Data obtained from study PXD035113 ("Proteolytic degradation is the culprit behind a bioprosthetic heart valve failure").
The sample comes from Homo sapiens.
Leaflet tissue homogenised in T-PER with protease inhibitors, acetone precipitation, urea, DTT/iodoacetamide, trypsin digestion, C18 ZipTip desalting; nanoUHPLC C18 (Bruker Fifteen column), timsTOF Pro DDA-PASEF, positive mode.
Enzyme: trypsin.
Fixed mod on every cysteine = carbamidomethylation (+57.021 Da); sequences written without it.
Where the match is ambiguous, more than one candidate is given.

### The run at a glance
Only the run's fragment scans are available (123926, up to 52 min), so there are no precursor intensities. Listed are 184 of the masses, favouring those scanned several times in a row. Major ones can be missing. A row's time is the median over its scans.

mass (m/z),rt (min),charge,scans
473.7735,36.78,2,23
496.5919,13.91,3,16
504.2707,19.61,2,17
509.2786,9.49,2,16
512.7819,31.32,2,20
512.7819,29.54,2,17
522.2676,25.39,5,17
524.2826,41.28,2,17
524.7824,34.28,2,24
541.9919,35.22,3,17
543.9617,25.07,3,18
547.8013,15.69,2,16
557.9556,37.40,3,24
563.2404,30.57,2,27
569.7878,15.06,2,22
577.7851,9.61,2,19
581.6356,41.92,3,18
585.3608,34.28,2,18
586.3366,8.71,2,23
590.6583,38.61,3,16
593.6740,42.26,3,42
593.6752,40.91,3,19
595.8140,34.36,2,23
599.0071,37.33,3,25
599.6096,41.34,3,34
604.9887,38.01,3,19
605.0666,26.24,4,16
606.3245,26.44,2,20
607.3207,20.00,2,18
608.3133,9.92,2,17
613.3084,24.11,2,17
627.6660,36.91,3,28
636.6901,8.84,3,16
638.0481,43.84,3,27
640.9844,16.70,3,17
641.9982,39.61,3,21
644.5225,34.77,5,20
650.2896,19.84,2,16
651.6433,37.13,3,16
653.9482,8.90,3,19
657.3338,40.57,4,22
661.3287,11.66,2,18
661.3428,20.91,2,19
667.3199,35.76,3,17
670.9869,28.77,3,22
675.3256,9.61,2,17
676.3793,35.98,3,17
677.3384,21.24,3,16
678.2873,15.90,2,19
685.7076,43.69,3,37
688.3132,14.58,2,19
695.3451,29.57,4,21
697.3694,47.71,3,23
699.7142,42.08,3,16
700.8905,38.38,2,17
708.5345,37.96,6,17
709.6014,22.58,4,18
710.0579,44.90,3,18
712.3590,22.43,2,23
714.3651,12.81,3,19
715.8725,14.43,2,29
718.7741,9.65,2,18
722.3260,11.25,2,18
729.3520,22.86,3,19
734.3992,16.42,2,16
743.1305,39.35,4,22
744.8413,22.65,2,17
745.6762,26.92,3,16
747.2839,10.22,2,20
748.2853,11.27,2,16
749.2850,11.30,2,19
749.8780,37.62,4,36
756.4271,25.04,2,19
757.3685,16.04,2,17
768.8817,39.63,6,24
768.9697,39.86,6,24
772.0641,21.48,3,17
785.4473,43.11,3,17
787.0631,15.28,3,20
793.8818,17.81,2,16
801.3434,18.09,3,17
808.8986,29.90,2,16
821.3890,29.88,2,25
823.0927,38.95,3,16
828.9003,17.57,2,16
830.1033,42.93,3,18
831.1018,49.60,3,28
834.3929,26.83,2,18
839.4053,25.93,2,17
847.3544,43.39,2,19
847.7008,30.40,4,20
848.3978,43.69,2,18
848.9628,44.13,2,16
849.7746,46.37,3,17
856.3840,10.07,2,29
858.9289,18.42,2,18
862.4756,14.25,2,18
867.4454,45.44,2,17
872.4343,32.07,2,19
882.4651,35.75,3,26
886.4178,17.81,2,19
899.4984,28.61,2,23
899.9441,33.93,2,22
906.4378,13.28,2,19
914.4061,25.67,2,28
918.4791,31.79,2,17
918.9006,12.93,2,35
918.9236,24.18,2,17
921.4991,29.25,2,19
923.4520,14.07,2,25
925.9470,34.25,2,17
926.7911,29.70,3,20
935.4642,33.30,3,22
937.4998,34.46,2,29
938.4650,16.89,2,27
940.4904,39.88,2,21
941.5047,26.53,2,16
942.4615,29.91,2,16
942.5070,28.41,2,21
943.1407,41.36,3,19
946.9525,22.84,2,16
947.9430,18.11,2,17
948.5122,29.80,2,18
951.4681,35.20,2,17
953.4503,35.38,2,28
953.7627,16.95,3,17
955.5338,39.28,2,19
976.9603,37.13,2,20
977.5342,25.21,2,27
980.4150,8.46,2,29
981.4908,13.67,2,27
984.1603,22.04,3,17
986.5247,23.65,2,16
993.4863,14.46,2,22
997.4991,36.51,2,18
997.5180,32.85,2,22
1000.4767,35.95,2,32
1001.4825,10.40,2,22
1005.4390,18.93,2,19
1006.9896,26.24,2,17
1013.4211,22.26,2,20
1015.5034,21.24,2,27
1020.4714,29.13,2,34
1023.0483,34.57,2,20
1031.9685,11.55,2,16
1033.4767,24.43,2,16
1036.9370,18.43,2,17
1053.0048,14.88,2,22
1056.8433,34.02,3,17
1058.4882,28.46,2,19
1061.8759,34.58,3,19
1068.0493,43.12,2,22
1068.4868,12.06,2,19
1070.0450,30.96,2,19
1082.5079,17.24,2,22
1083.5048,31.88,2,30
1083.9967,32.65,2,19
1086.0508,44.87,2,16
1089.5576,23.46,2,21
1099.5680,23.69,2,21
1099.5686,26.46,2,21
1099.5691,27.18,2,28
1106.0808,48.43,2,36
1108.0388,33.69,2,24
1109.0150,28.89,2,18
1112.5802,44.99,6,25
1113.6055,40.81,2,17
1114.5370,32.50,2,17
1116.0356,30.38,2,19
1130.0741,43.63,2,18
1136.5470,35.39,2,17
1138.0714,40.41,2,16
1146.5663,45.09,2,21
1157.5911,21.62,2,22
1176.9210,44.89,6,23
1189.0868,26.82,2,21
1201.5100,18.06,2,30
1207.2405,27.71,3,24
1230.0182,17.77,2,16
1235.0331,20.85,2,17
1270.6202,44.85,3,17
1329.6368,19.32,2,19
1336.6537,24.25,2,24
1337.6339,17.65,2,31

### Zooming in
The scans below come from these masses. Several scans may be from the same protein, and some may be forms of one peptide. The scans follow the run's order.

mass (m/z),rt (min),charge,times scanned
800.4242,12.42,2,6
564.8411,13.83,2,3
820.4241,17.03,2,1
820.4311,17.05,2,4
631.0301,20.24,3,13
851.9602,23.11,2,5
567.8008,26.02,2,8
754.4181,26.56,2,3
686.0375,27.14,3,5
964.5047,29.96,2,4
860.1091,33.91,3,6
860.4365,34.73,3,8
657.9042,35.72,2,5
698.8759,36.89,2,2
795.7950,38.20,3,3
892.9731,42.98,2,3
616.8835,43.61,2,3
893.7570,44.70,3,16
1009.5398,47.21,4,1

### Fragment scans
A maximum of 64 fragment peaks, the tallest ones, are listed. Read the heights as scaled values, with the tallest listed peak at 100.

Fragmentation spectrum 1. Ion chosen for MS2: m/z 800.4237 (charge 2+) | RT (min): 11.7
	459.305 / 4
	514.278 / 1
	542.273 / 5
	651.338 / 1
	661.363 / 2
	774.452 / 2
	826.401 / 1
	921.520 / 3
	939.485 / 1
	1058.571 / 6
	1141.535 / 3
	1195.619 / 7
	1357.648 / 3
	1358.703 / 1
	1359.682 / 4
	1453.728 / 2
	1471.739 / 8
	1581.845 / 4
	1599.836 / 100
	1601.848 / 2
Call: AAVYHHFISDGVRK (99%)
Labelled peaks: 459.305 -> y4 | 514.278 -> a5 | 542.273 -> b5 | 661.363 -> y6 | 774.452 -> y7 | 826.401 -> b7 | 921.520 -> y8 | 939.485 -> b8 | 1058.571 -> y9 | 1141.535 -> b10 | 1195.619 -> y10 | 1358.703 -> y11 | 1453.728 -> b13 | 1599.836 -> precursor

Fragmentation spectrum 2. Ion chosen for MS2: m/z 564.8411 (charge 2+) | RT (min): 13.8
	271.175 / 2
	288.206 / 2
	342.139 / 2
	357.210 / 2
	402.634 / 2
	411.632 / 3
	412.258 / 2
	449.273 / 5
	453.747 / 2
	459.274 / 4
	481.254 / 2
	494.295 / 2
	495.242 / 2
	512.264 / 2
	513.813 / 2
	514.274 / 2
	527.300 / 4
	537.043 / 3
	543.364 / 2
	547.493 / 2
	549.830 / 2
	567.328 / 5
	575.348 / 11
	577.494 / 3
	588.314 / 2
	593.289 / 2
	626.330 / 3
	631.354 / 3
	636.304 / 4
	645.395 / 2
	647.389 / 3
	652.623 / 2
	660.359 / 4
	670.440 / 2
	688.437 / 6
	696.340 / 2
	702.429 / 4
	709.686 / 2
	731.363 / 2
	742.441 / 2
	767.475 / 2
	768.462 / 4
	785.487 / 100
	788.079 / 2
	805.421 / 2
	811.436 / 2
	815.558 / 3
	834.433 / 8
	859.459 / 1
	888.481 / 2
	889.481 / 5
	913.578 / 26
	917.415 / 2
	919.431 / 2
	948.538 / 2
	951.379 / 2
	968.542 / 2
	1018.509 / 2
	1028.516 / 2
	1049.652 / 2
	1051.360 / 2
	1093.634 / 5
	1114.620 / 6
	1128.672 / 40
Call: SQKPLSITVR (75%); something unlisted (25%)
Labelled peaks: 575.348 -> y5 | 688.437 -> y6 | 767.475 -> y7-H2O | 768.462 -> y7-NH3 | 785.487 -> y7 | 913.578 -> y8 | 1128.672 -> precursor

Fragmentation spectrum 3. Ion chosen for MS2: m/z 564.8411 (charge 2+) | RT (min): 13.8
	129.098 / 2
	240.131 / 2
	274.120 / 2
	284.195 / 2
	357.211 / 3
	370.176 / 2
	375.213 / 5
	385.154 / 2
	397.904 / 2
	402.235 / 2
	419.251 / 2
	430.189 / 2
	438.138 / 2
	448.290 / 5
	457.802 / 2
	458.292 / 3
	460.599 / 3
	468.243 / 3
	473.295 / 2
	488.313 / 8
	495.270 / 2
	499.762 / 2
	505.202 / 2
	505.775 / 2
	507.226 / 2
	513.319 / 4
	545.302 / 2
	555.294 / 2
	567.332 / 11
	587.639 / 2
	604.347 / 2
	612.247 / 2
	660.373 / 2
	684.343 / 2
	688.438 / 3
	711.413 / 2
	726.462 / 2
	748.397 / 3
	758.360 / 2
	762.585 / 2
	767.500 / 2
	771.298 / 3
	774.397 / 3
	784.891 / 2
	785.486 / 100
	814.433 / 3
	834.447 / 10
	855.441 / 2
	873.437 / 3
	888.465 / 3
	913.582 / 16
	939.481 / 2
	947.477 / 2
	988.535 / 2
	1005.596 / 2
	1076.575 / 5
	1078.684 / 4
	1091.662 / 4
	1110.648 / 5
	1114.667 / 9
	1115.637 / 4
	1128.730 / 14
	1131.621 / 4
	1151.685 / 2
Call: unassigned

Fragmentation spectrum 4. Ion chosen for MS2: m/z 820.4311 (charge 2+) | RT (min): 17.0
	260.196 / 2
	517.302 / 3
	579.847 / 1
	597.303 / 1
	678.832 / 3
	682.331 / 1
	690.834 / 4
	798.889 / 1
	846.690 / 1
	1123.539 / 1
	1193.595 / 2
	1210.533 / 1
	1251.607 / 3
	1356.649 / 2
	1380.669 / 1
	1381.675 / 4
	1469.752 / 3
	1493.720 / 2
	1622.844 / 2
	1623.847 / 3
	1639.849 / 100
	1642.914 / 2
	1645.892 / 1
Call: AVLYNYRQN[+0.9840]QELK (65%); AVLYN[+0.9840]YRQNQELK (15%); AVLYNYRQ[+0.9840]NQELK (10%)
Labelled peaks, taking the likeliest candidate: 260.196 -> y2 | 517.302 -> y4 | 597.303 -> y9 2+ | 678.832 -> y10 2+ | 682.331 -> b11-NH3 2+ | 690.834 -> b11 2+ | 1123.539 -> b9 | 1193.595 -> y9 | 1251.607 -> b10 | 1356.649 -> y10 | 1380.669 -> b11 | 1469.752 -> y11 | 1493.720 -> b12 | 1639.849 -> precursor

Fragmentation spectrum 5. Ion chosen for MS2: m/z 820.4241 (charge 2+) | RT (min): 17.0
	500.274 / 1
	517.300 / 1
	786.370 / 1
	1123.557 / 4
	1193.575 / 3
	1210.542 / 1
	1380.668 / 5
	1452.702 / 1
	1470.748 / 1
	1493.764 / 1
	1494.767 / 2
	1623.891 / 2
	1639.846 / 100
Call: AVLYNYRQN[+0.9840]QELK (70%); AVLYN[+0.9840]YRQNQELK (5%); AVLYNYRQ[+0.9840]NQELK (5%); something unlisted (20%)
Labelled peaks, taking the likeliest candidate: 500.274 -> y4-NH3 | 517.300 -> y4 | 1123.557 -> b9 | 1193.575 -> y9 | 1380.668 -> b11 | 1452.702 -> y11-NH3 | 1493.764 -> b12 | 1639.846 -> precursor

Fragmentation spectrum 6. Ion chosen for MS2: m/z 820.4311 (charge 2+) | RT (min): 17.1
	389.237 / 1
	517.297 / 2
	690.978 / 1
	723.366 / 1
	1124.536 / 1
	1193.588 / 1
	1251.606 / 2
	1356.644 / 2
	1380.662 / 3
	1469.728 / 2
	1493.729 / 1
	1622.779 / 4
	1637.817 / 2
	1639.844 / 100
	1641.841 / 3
Call: AVLYNYRQN[+0.9840]QELK (50%); AVLYN[+0.9840]YRQNQELK (20%); AVLYNYRQ[+0.9840]NQELK (15%); something unlisted (15%)
Labelled peaks, taking the likeliest candidate: 389.237 -> y3 | 517.297 -> y4 | 1193.588 -> y9 | 1251.606 -> b10 | 1356.644 -> y10 | 1380.662 -> b11 | 1469.728 -> y11 | 1493.729 -> b12 | 1639.844 -> precursor

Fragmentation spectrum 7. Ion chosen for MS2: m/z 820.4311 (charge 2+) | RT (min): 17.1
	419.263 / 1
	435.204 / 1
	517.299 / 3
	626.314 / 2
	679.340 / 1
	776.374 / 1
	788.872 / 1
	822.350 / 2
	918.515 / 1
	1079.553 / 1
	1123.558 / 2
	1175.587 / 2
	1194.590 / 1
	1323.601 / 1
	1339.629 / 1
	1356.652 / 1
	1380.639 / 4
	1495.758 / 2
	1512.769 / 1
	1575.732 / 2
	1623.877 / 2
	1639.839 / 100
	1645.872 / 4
Call: AVLYNYRQN[+0.9840]QELK (65%); AVLYNYRQ[+0.9840]NQELK (15%); something unlisted (20%)
Labelled peaks, taking the likeliest candidate: 517.299 -> y4 | 626.314 -> b10 2+ | 1079.553 -> y8 | 1123.558 -> b9 | 1175.587 -> y9-H2O | 1339.629 -> y10-NH3 | 1356.652 -> y10 | 1380.639 -> b11 | 1639.839 -> precursor

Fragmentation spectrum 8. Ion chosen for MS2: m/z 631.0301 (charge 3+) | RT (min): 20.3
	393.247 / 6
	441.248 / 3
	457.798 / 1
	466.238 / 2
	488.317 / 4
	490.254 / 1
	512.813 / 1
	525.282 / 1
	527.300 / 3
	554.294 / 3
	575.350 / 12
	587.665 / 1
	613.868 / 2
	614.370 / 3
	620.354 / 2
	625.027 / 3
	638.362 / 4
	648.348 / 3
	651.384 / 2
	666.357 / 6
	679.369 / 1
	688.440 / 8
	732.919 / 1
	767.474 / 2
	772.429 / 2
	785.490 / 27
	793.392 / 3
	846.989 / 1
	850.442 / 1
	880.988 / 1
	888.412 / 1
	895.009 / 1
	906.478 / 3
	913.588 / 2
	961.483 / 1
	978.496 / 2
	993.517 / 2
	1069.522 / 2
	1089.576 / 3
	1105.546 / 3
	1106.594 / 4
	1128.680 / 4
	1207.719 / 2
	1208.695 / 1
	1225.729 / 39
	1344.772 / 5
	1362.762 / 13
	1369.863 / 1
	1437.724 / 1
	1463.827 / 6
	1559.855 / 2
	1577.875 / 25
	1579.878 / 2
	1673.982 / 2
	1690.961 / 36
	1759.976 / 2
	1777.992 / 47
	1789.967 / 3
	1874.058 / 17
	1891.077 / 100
Call: LSINTHPSQKPLSITVR (99%)
Labelled peaks: 393.247 -> y7 2+ | 441.248 -> int. PSQK | 466.238 -> int. INTH | 488.317 -> y4 | 512.813 -> y9-NH3 2+ | 575.350 -> y5 | 625.027 -> precursor-H2O 3+ | 638.362 -> a6 | 648.348 -> b6-H2O | 651.384 -> int. PSQKPL | 666.357 -> b6 | 688.440 -> y6 | 767.474 -> y7-H2O | 785.490 -> y7 | 850.442 -> b8 | 880.988 -> y16-NH3 2+ | 913.588 -> y8 | 961.483 -> b9-NH3 | 978.496 -> b9 | 1089.576 -> b10-NH3 | 1106.594 -> b10 | 1128.680 -> y10 | 1207.719 -> y11-H2O | 1208.695 -> y11-NH3 | 1225.729 -> y11 | 1344.772 -> y12-H2O | 1463.827 -> y13 | 1559.855 -> y14-H2O | 1577.875 -> y14 | 1690.961 -> y15 | 1759.976 -> y16-H2O | 1777.992 -> y16 | 1891.077 -> precursor

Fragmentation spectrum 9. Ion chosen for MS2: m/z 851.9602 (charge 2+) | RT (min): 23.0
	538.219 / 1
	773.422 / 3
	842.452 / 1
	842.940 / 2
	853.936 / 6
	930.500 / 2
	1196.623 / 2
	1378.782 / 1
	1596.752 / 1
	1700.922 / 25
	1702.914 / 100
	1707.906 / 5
Call: LPYSVVRN[+0.9840]EQVEIR (55%); something unlisted (45%)
Labelled peaks: 773.422 -> y6 | 842.940 -> precursor-H2O 2+ | 930.500 -> b8 | 1702.914 -> precursor

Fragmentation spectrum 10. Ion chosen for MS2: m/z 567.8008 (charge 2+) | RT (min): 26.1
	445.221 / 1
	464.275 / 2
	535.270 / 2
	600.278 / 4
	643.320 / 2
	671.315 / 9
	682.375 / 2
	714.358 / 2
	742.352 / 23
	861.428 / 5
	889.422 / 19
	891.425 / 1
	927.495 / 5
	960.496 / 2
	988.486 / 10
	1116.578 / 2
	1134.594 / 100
Call: unknown

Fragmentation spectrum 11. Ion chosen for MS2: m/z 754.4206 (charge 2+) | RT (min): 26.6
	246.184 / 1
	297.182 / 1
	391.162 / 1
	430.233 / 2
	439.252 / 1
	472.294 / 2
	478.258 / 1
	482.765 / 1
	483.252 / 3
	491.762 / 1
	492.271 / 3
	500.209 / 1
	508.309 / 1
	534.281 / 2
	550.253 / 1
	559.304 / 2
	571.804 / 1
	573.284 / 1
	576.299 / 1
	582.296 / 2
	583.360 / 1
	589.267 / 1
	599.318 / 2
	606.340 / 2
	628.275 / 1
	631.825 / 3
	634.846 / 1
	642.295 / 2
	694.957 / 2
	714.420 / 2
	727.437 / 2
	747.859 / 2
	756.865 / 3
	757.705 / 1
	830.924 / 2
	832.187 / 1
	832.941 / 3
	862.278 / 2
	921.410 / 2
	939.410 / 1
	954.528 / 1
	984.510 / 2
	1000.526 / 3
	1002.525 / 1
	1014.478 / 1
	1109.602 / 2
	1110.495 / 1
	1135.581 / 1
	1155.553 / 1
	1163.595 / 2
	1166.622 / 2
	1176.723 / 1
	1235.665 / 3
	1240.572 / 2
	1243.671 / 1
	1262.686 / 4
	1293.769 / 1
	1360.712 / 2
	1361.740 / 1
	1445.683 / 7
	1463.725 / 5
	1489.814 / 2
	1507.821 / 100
Call: not identified

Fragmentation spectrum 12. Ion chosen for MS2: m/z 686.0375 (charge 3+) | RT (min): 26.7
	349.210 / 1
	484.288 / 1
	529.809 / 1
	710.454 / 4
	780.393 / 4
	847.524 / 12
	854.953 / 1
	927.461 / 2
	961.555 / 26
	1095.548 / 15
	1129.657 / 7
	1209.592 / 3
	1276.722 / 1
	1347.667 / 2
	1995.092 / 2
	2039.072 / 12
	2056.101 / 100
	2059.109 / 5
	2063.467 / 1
Call: VRVELLHNPAFCSLATTK (90%)
Labelled peaks: 349.210 -> y3 | 484.288 -> b4 | 529.809 -> b9 2+ | 710.454 -> b6 | 780.393 -> y7 | 847.524 -> b7 | 927.461 -> y8 | 961.555 -> b8 | 1095.548 -> y10 | 1129.657 -> b10 | 1209.592 -> y11 | 1276.722 -> b11 | 2056.101 -> precursor

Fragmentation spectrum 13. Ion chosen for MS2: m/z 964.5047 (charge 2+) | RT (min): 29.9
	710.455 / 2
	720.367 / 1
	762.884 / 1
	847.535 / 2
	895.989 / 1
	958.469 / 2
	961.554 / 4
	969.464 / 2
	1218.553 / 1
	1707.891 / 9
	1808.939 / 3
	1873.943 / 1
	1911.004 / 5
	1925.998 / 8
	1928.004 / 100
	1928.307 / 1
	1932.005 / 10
Call: VRVELLHNPAFCSLATT (90%)
Labelled peaks: 710.455 -> b6 | 961.554 -> b8 | 1218.553 -> y11 | 1707.891 -> b15 | 1808.939 -> b16 | 1928.004 -> precursor

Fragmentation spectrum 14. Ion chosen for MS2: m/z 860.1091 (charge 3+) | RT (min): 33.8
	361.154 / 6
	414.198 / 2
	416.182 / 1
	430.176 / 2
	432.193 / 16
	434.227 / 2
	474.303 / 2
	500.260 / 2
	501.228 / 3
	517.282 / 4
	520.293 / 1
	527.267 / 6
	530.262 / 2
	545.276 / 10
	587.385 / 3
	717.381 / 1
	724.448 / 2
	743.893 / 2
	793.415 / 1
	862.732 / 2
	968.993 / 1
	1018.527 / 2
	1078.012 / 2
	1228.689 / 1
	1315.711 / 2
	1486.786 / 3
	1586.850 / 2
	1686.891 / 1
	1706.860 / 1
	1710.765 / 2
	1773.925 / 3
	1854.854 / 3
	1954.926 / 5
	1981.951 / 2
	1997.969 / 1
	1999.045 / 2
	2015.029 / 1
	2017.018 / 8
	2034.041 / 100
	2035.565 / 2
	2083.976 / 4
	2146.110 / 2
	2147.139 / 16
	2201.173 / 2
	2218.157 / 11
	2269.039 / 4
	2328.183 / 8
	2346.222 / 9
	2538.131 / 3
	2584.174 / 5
Call: TMQALPYSTVGNSNNYLHLSVLR (99%)
Labelled peaks: 361.154 -> b3 | 432.193 -> b4 | 474.303 -> y4 | 517.282 -> a5 | 527.267 -> b5-H2O | 545.276 -> b5 | 587.385 -> y5 | 724.448 -> y6 | 743.893 -> y13 2+ | 968.993 -> y17 2+ | 1228.689 -> y10 | 1315.711 -> y11 | 1486.786 -> y13 | 1686.891 -> y15 | 1773.925 -> y16 | 1854.854 -> b17 | 2017.018 -> y18-NH3 | 2034.041 -> y18 | 2147.139 -> y19 | 2218.157 -> y20 | 2346.222 -> y21

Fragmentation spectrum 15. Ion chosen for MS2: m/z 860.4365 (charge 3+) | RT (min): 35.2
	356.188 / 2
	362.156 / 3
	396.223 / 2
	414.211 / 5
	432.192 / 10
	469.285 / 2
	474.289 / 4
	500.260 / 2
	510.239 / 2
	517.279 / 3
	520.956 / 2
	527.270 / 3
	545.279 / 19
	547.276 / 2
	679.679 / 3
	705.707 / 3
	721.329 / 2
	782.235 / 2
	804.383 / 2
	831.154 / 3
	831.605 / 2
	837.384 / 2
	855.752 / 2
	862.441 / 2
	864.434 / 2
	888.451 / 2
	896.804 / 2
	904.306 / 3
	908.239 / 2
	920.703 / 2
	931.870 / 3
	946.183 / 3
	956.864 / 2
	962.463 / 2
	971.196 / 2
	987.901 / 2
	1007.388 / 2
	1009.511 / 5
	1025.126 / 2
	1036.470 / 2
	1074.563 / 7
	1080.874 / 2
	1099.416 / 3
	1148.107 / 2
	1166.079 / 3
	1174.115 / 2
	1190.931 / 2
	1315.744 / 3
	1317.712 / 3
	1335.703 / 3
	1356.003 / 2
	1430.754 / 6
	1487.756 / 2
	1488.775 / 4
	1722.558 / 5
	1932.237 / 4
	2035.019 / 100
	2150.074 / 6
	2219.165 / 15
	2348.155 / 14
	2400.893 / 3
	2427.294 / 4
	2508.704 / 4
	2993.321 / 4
Call: TMQALPYSTVGN[+0.9840]SNNYLHLSVLR (30%); TMQALPYSTVGNSN[+0.9840]NYLHLSVLR (25%); TMQALPYSTVGNSNN[+0.9840]YLHLSVLR (25%); something unlisted (20%)
Labelled peaks, taking the likeliest candidate: 432.192 -> b4 | 527.270 -> b5-H2O | 545.279 -> b5 | 1009.511 -> y18-NH3 2+ | 1074.563 -> y19 2+ | 1174.115 -> y21 2+ | 1315.744 -> y11 | 1430.754 -> y12 | 1487.756 -> y13 | 2035.019 -> y18 | 2219.165 -> y20

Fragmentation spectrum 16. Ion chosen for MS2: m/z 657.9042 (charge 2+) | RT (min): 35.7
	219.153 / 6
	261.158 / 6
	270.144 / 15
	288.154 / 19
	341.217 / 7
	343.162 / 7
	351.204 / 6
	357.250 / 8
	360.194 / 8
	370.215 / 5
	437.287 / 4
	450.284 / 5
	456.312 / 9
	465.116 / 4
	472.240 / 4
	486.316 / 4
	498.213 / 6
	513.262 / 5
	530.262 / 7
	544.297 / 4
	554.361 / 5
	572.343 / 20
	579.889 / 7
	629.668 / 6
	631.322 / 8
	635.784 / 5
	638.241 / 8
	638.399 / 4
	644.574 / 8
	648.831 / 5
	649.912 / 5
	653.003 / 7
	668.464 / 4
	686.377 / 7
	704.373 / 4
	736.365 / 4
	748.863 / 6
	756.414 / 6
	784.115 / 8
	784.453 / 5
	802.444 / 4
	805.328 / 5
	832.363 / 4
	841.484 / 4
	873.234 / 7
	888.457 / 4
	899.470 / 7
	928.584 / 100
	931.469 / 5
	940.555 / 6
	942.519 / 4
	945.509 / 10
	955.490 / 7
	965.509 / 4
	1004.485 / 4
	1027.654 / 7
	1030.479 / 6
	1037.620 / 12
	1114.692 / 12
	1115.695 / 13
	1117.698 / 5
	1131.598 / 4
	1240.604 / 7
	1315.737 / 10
Call: SLSVPYVIVPLK (99%)
Labelled peaks: 270.144 -> b3-H2O | 288.154 -> b3 | 357.250 -> y3 | 456.312 -> y4 | 572.343 -> int. PYVIV | 668.464 -> y6 | 841.484 -> b8-H2O | 928.584 -> y8 | 940.555 -> b9-H2O | 1027.654 -> y9 | 1037.620 -> b10-H2O | 1114.692 -> y10 | 1115.695 -> y10 13C

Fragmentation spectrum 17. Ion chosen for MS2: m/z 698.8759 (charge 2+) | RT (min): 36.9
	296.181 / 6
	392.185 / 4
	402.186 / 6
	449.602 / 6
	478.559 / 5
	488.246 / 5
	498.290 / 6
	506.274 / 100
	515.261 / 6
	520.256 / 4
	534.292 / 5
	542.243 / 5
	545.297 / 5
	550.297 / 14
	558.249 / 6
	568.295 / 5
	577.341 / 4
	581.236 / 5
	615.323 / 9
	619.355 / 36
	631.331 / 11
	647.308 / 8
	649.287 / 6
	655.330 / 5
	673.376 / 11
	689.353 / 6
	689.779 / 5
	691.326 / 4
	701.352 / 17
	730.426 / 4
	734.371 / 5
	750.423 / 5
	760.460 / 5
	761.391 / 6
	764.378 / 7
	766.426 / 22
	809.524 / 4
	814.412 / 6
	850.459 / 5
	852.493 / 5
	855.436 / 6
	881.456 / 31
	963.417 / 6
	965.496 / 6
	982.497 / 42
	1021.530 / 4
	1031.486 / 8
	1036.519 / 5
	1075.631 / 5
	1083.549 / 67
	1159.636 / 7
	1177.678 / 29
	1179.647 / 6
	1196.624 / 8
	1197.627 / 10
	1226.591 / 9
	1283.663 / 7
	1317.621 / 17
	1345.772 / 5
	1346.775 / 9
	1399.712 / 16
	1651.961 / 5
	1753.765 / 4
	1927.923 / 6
Call: LSITTDFIPSFR (99%)
Labelled peaks: 498.290 -> b5-H2O | 506.274 -> y4 | 619.355 -> y5 | 631.331 -> b6 | 766.426 -> y6 | 881.456 -> y7 | 982.497 -> y8 | 1083.549 -> y9 | 1196.624 -> y10 | 1197.627 -> y10 13C | 1283.663 -> y11

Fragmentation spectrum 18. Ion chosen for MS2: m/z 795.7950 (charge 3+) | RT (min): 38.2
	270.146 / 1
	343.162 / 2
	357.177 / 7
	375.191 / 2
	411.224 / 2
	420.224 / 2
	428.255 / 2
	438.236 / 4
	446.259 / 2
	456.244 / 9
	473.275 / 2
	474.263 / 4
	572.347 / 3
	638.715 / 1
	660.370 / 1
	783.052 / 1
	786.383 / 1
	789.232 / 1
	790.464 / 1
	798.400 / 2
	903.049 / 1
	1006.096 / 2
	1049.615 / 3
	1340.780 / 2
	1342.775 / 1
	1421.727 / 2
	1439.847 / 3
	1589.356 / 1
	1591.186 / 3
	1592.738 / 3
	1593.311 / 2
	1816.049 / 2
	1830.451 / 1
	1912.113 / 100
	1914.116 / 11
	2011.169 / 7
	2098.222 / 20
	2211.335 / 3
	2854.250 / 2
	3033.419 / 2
Call: SSLSVPYVIVPLKTGLQEVEVK (90%)
Labelled peaks: 270.146 -> b3-H2O | 357.177 -> b4-H2O | 375.191 -> b4 | 456.244 -> b5-H2O | 474.263 -> b5 | 572.347 -> int. PYVIV | 1006.096 -> b19 2+ | 1049.615 -> y19 2+ | 1340.780 -> y12 | 1439.847 -> y13 | 1912.113 -> b18 | 2011.169 -> b19 | 2098.222 -> y19 | 2211.335 -> y20

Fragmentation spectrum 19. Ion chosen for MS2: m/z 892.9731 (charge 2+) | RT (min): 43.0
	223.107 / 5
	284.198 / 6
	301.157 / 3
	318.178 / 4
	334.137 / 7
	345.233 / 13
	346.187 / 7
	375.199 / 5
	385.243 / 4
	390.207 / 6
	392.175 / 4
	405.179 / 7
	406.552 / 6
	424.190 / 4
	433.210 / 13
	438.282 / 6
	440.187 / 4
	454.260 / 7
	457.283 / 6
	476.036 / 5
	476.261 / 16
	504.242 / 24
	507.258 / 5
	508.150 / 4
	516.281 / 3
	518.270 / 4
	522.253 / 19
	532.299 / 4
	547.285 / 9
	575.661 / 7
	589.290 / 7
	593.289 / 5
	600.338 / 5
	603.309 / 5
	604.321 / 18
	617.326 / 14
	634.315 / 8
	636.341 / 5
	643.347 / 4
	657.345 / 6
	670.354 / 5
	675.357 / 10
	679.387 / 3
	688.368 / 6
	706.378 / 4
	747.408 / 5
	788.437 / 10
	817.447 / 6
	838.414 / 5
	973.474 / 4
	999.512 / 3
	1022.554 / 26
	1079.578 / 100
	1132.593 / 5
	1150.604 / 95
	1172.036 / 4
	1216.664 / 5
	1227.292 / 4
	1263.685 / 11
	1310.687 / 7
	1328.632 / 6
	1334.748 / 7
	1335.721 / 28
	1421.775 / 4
Call: SYTVAIAGYALAQMGRL (99%)
Labelled peaks: 223.107 -> a2 | 284.198 -> int. VAI | 334.137 -> b3-H2O | 385.243 -> int. TVAI | 433.210 -> b4-H2O | 476.261 -> y4 | 504.242 -> b5-H2O | 522.253 -> b5 | 604.321 -> y5 | 617.326 -> b6-H2O | 675.357 -> y6 | 688.368 -> b7-H2O | 706.378 -> b7 | 788.437 -> y7 | 1022.554 -> y9 | 1079.578 -> y10 | 1150.604 -> y11 | 1263.685 -> y12 | 1334.748 -> y13

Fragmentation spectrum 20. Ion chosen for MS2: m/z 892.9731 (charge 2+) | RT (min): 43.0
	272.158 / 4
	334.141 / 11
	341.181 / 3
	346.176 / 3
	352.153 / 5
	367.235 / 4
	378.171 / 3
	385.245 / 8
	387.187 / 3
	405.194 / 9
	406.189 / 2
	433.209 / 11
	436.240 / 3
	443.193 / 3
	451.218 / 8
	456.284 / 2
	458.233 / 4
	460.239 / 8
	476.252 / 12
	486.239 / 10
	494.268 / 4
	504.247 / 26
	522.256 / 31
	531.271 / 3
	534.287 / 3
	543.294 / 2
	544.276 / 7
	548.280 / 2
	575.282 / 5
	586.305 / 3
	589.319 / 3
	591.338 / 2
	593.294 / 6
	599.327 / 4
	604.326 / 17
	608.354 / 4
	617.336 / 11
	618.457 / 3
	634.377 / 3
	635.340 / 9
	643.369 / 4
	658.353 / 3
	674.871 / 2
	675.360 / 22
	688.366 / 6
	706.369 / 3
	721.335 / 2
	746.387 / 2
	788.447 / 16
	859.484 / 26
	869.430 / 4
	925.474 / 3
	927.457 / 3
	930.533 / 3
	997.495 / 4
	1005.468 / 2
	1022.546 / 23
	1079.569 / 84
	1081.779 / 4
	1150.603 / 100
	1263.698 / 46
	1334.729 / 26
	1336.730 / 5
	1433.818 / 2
Same precursor as scan 19 and at about the same time. Recurring here: scan 19's y5, y6, y7, y9, y10, y11, y12 and y13.
Call: SYTVAIAGYALAQMGRL (99%)
Labelled peaks: 334.141 -> b3-H2O | 352.153 -> b3 | 385.245 -> int. TVAI | 433.209 -> b4-H2O | 451.218 -> b4 | 504.247 -> b5-H2O | 522.256 -> b5 | 604.326 -> y5 | 617.336 -> b6-H2O | 635.340 -> b6 | 675.360 -> y6 | 688.366 -> b7-H2O | 706.369 -> b7 | 788.447 -> y7 | 859.484 -> y8 | 997.495 -> b10 | 1022.546 -> y9 | 1079.569 -> y10 | 1150.603 -> y11 | 1263.698 -> y12 | 1334.729 -> y13

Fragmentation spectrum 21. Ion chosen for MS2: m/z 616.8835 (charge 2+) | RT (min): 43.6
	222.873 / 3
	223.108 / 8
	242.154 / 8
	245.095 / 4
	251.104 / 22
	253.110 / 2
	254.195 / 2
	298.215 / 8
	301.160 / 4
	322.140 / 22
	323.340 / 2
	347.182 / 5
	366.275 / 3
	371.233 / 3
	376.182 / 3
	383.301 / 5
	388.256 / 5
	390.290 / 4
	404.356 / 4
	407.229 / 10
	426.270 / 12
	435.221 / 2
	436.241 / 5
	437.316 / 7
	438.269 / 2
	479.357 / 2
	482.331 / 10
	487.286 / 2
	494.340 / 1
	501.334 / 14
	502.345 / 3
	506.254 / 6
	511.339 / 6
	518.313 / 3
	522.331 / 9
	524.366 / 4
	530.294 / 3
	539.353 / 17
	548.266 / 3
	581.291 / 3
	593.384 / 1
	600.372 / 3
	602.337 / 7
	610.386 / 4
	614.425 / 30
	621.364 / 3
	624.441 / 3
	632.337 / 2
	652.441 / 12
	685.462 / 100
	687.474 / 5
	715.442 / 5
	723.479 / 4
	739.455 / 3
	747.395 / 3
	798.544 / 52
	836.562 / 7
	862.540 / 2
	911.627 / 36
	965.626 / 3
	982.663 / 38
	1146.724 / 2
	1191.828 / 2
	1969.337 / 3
Call: SYALLALLQLK (99%)
Labelled peaks: 223.108 -> a2 | 251.104 -> b2 | 298.215 -> int. ALL | 322.140 -> b3 | 371.233 -> y3-NH3 | 388.256 -> y3 | 407.229 -> a4 | 426.270 -> int. ALLQ | 435.221 -> b4 | 501.334 -> y4 | 530.294 -> b5-H2O | 614.425 -> y5 | 685.462 -> y6 | 798.544 -> y7 | 911.627 -> y8 | 965.626 -> y9-NH3 | 982.663 -> y9

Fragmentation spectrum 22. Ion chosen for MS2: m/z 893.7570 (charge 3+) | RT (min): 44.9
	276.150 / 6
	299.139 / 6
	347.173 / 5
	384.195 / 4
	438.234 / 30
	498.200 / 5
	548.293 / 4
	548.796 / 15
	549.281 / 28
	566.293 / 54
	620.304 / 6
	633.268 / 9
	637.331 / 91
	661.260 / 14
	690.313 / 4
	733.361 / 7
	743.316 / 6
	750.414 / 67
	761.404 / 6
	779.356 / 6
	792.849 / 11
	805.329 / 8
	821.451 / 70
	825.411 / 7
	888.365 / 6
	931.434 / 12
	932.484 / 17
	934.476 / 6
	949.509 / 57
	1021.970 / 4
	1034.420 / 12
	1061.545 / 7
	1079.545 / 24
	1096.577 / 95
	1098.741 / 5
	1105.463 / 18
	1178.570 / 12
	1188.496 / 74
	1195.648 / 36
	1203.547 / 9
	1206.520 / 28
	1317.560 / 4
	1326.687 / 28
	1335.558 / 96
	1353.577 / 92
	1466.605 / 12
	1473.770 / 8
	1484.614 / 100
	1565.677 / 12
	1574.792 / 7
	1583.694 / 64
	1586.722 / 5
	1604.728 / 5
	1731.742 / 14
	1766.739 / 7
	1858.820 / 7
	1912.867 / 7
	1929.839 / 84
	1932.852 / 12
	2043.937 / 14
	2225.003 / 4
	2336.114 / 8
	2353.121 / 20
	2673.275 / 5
Call: YYGGGYGSTQATFMVFQALAQYQK (99%)
Labelled peaks: 299.139 -> a2 | 347.173 -> int. FQA | 438.234 -> y3 | 498.200 -> b5 | 548.796 -> y9 2+ | 566.293 -> y4 | 620.304 -> y5-NH3 | 633.268 -> a6 | 637.331 -> y5 | 661.260 -> b6 | 750.414 -> y6 | 821.451 -> y7 | 932.484 -> y8-NH3 | 949.509 -> y8 | 1034.420 -> b10 | 1079.545 -> y9-NH3 | 1096.577 -> y9 | 1105.463 -> b11 | 1188.496 -> b12-H2O | 1195.648 -> y10 | 1206.520 -> b12 | 1326.687 -> y11 | 1335.558 -> b13-H2O | 1353.577 -> b13 | 1466.605 -> b14-H2O | 1473.770 -> y12 | 1484.614 -> b14 | 1565.677 -> b15-H2O | 1574.792 -> y13 | 1583.694 -> b15 | 1858.820 -> b17 | 1929.839 -> b18 | 2225.003 -> b21-NH3 | 2336.114 -> y22-NH3 | 2353.121 -> y22

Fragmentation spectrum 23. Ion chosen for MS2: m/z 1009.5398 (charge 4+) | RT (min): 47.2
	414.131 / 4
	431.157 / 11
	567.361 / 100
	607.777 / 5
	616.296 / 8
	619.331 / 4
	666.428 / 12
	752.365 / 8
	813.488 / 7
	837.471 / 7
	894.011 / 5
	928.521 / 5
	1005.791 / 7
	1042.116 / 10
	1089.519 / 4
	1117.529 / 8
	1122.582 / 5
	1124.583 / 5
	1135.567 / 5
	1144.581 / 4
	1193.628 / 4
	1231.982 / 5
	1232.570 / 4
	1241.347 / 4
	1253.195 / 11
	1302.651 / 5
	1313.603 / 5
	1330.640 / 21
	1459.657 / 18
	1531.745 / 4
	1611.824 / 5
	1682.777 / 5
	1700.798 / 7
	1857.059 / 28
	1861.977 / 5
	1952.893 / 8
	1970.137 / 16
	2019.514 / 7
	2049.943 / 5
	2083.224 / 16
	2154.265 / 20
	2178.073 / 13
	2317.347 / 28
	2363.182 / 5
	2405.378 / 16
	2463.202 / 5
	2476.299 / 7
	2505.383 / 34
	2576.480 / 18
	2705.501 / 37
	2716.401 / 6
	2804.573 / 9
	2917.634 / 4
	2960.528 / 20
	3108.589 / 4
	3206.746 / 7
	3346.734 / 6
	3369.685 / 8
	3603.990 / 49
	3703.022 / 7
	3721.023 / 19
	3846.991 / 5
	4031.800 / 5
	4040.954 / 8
Call: WEDPGKQLYNVEATSYALLALLQLKDFDFVPPVVR (99%)
Labelled peaks: 431.157 -> b3 | 567.361 -> y5 | 607.777 -> b10-NH3 2+ | 616.296 -> b10 2+ | 666.428 -> y6 | 813.488 -> y7 | 928.521 -> y8 | 1042.116 -> y18 2+ | 1117.529 -> b9 | 1253.195 -> y22 2+ | 1302.651 -> b23 2+ | 1313.603 -> b11-NH3 | 1330.640 -> b11 | 1459.657 -> b12 | 1611.824 -> b28 2+ | 1700.798 -> b15-H2O | 1857.059 -> y16 | 1952.893 -> b17 | 1970.137 -> y17 | 2083.224 -> y18 | 2154.265 -> y19 | 2317.347 -> y20 | 2363.182 -> b21 | 2476.299 -> b22 | 2505.383 -> y22 | 2576.480 -> y23 | 2705.501 -> y24 | 2804.573 -> y25 | 2960.528 -> b26 | 3369.685 -> b29 | 3703.022 -> y33-NH3

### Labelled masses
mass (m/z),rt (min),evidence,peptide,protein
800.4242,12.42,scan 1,AAVYHHFISDGVRK,C3
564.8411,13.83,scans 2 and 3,SQKPLSITVR (uncertain),"C3, if the peptide is right"
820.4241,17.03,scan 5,AVLYNYRQN[+0.9840]QELK (site uncertain),C3
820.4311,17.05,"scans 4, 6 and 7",AVLYNYRQN[+0.9840]QELK (uncertain),"C3, if the peptide is right"
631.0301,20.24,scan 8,LSINTHPSQKPLSITVR,C3
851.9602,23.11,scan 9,LPYSVVRN[+0.9840]EQVEIR (uncertain),"C3, if the peptide is right"
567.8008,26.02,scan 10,unlabelled,-
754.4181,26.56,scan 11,unlabelled,-
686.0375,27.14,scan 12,VRVELLHNPAFCSLATTK,C3
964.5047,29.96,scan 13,VRVELLHNPAFCSLATT,C3
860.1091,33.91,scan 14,TMQALPYSTVGNSNNYLHLSVLR,C3
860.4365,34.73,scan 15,TMQALPYSTVGN[+0.9840]SNNYLHLSVLR (site uncertain),C3
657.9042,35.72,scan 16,SLSVPYVIVPLK,C3
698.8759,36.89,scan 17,LSITTDFIPSFR,C3
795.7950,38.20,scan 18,SSLSVPYVIVPLKTGLQEVEVK,C3
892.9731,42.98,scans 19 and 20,SYTVAIAGYALAQMGRL,C3
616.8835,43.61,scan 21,SYALLALLQLK,C3
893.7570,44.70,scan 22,YYGGGYGSTQATFMVFQALAQYQK,C3
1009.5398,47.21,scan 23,WEDPGKQLYNVEATSYALLALLQLKDFDFVPPVVR,C3

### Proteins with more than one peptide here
- Scans 1, 4, 5, 6, 8, 12, 13, 14, 15, 16, 17, 18, 19, 20, 21, 22 and 23: 13 peptides of Complement C3 (C3, P01024). These scans cover residues 409-425, 440-462, 519-530, 849-879, 892-927, 1186-1202, 1220-1254 and 1261-1284 of its 1663 residues. Scans 2, 7 and 9 may belong here too.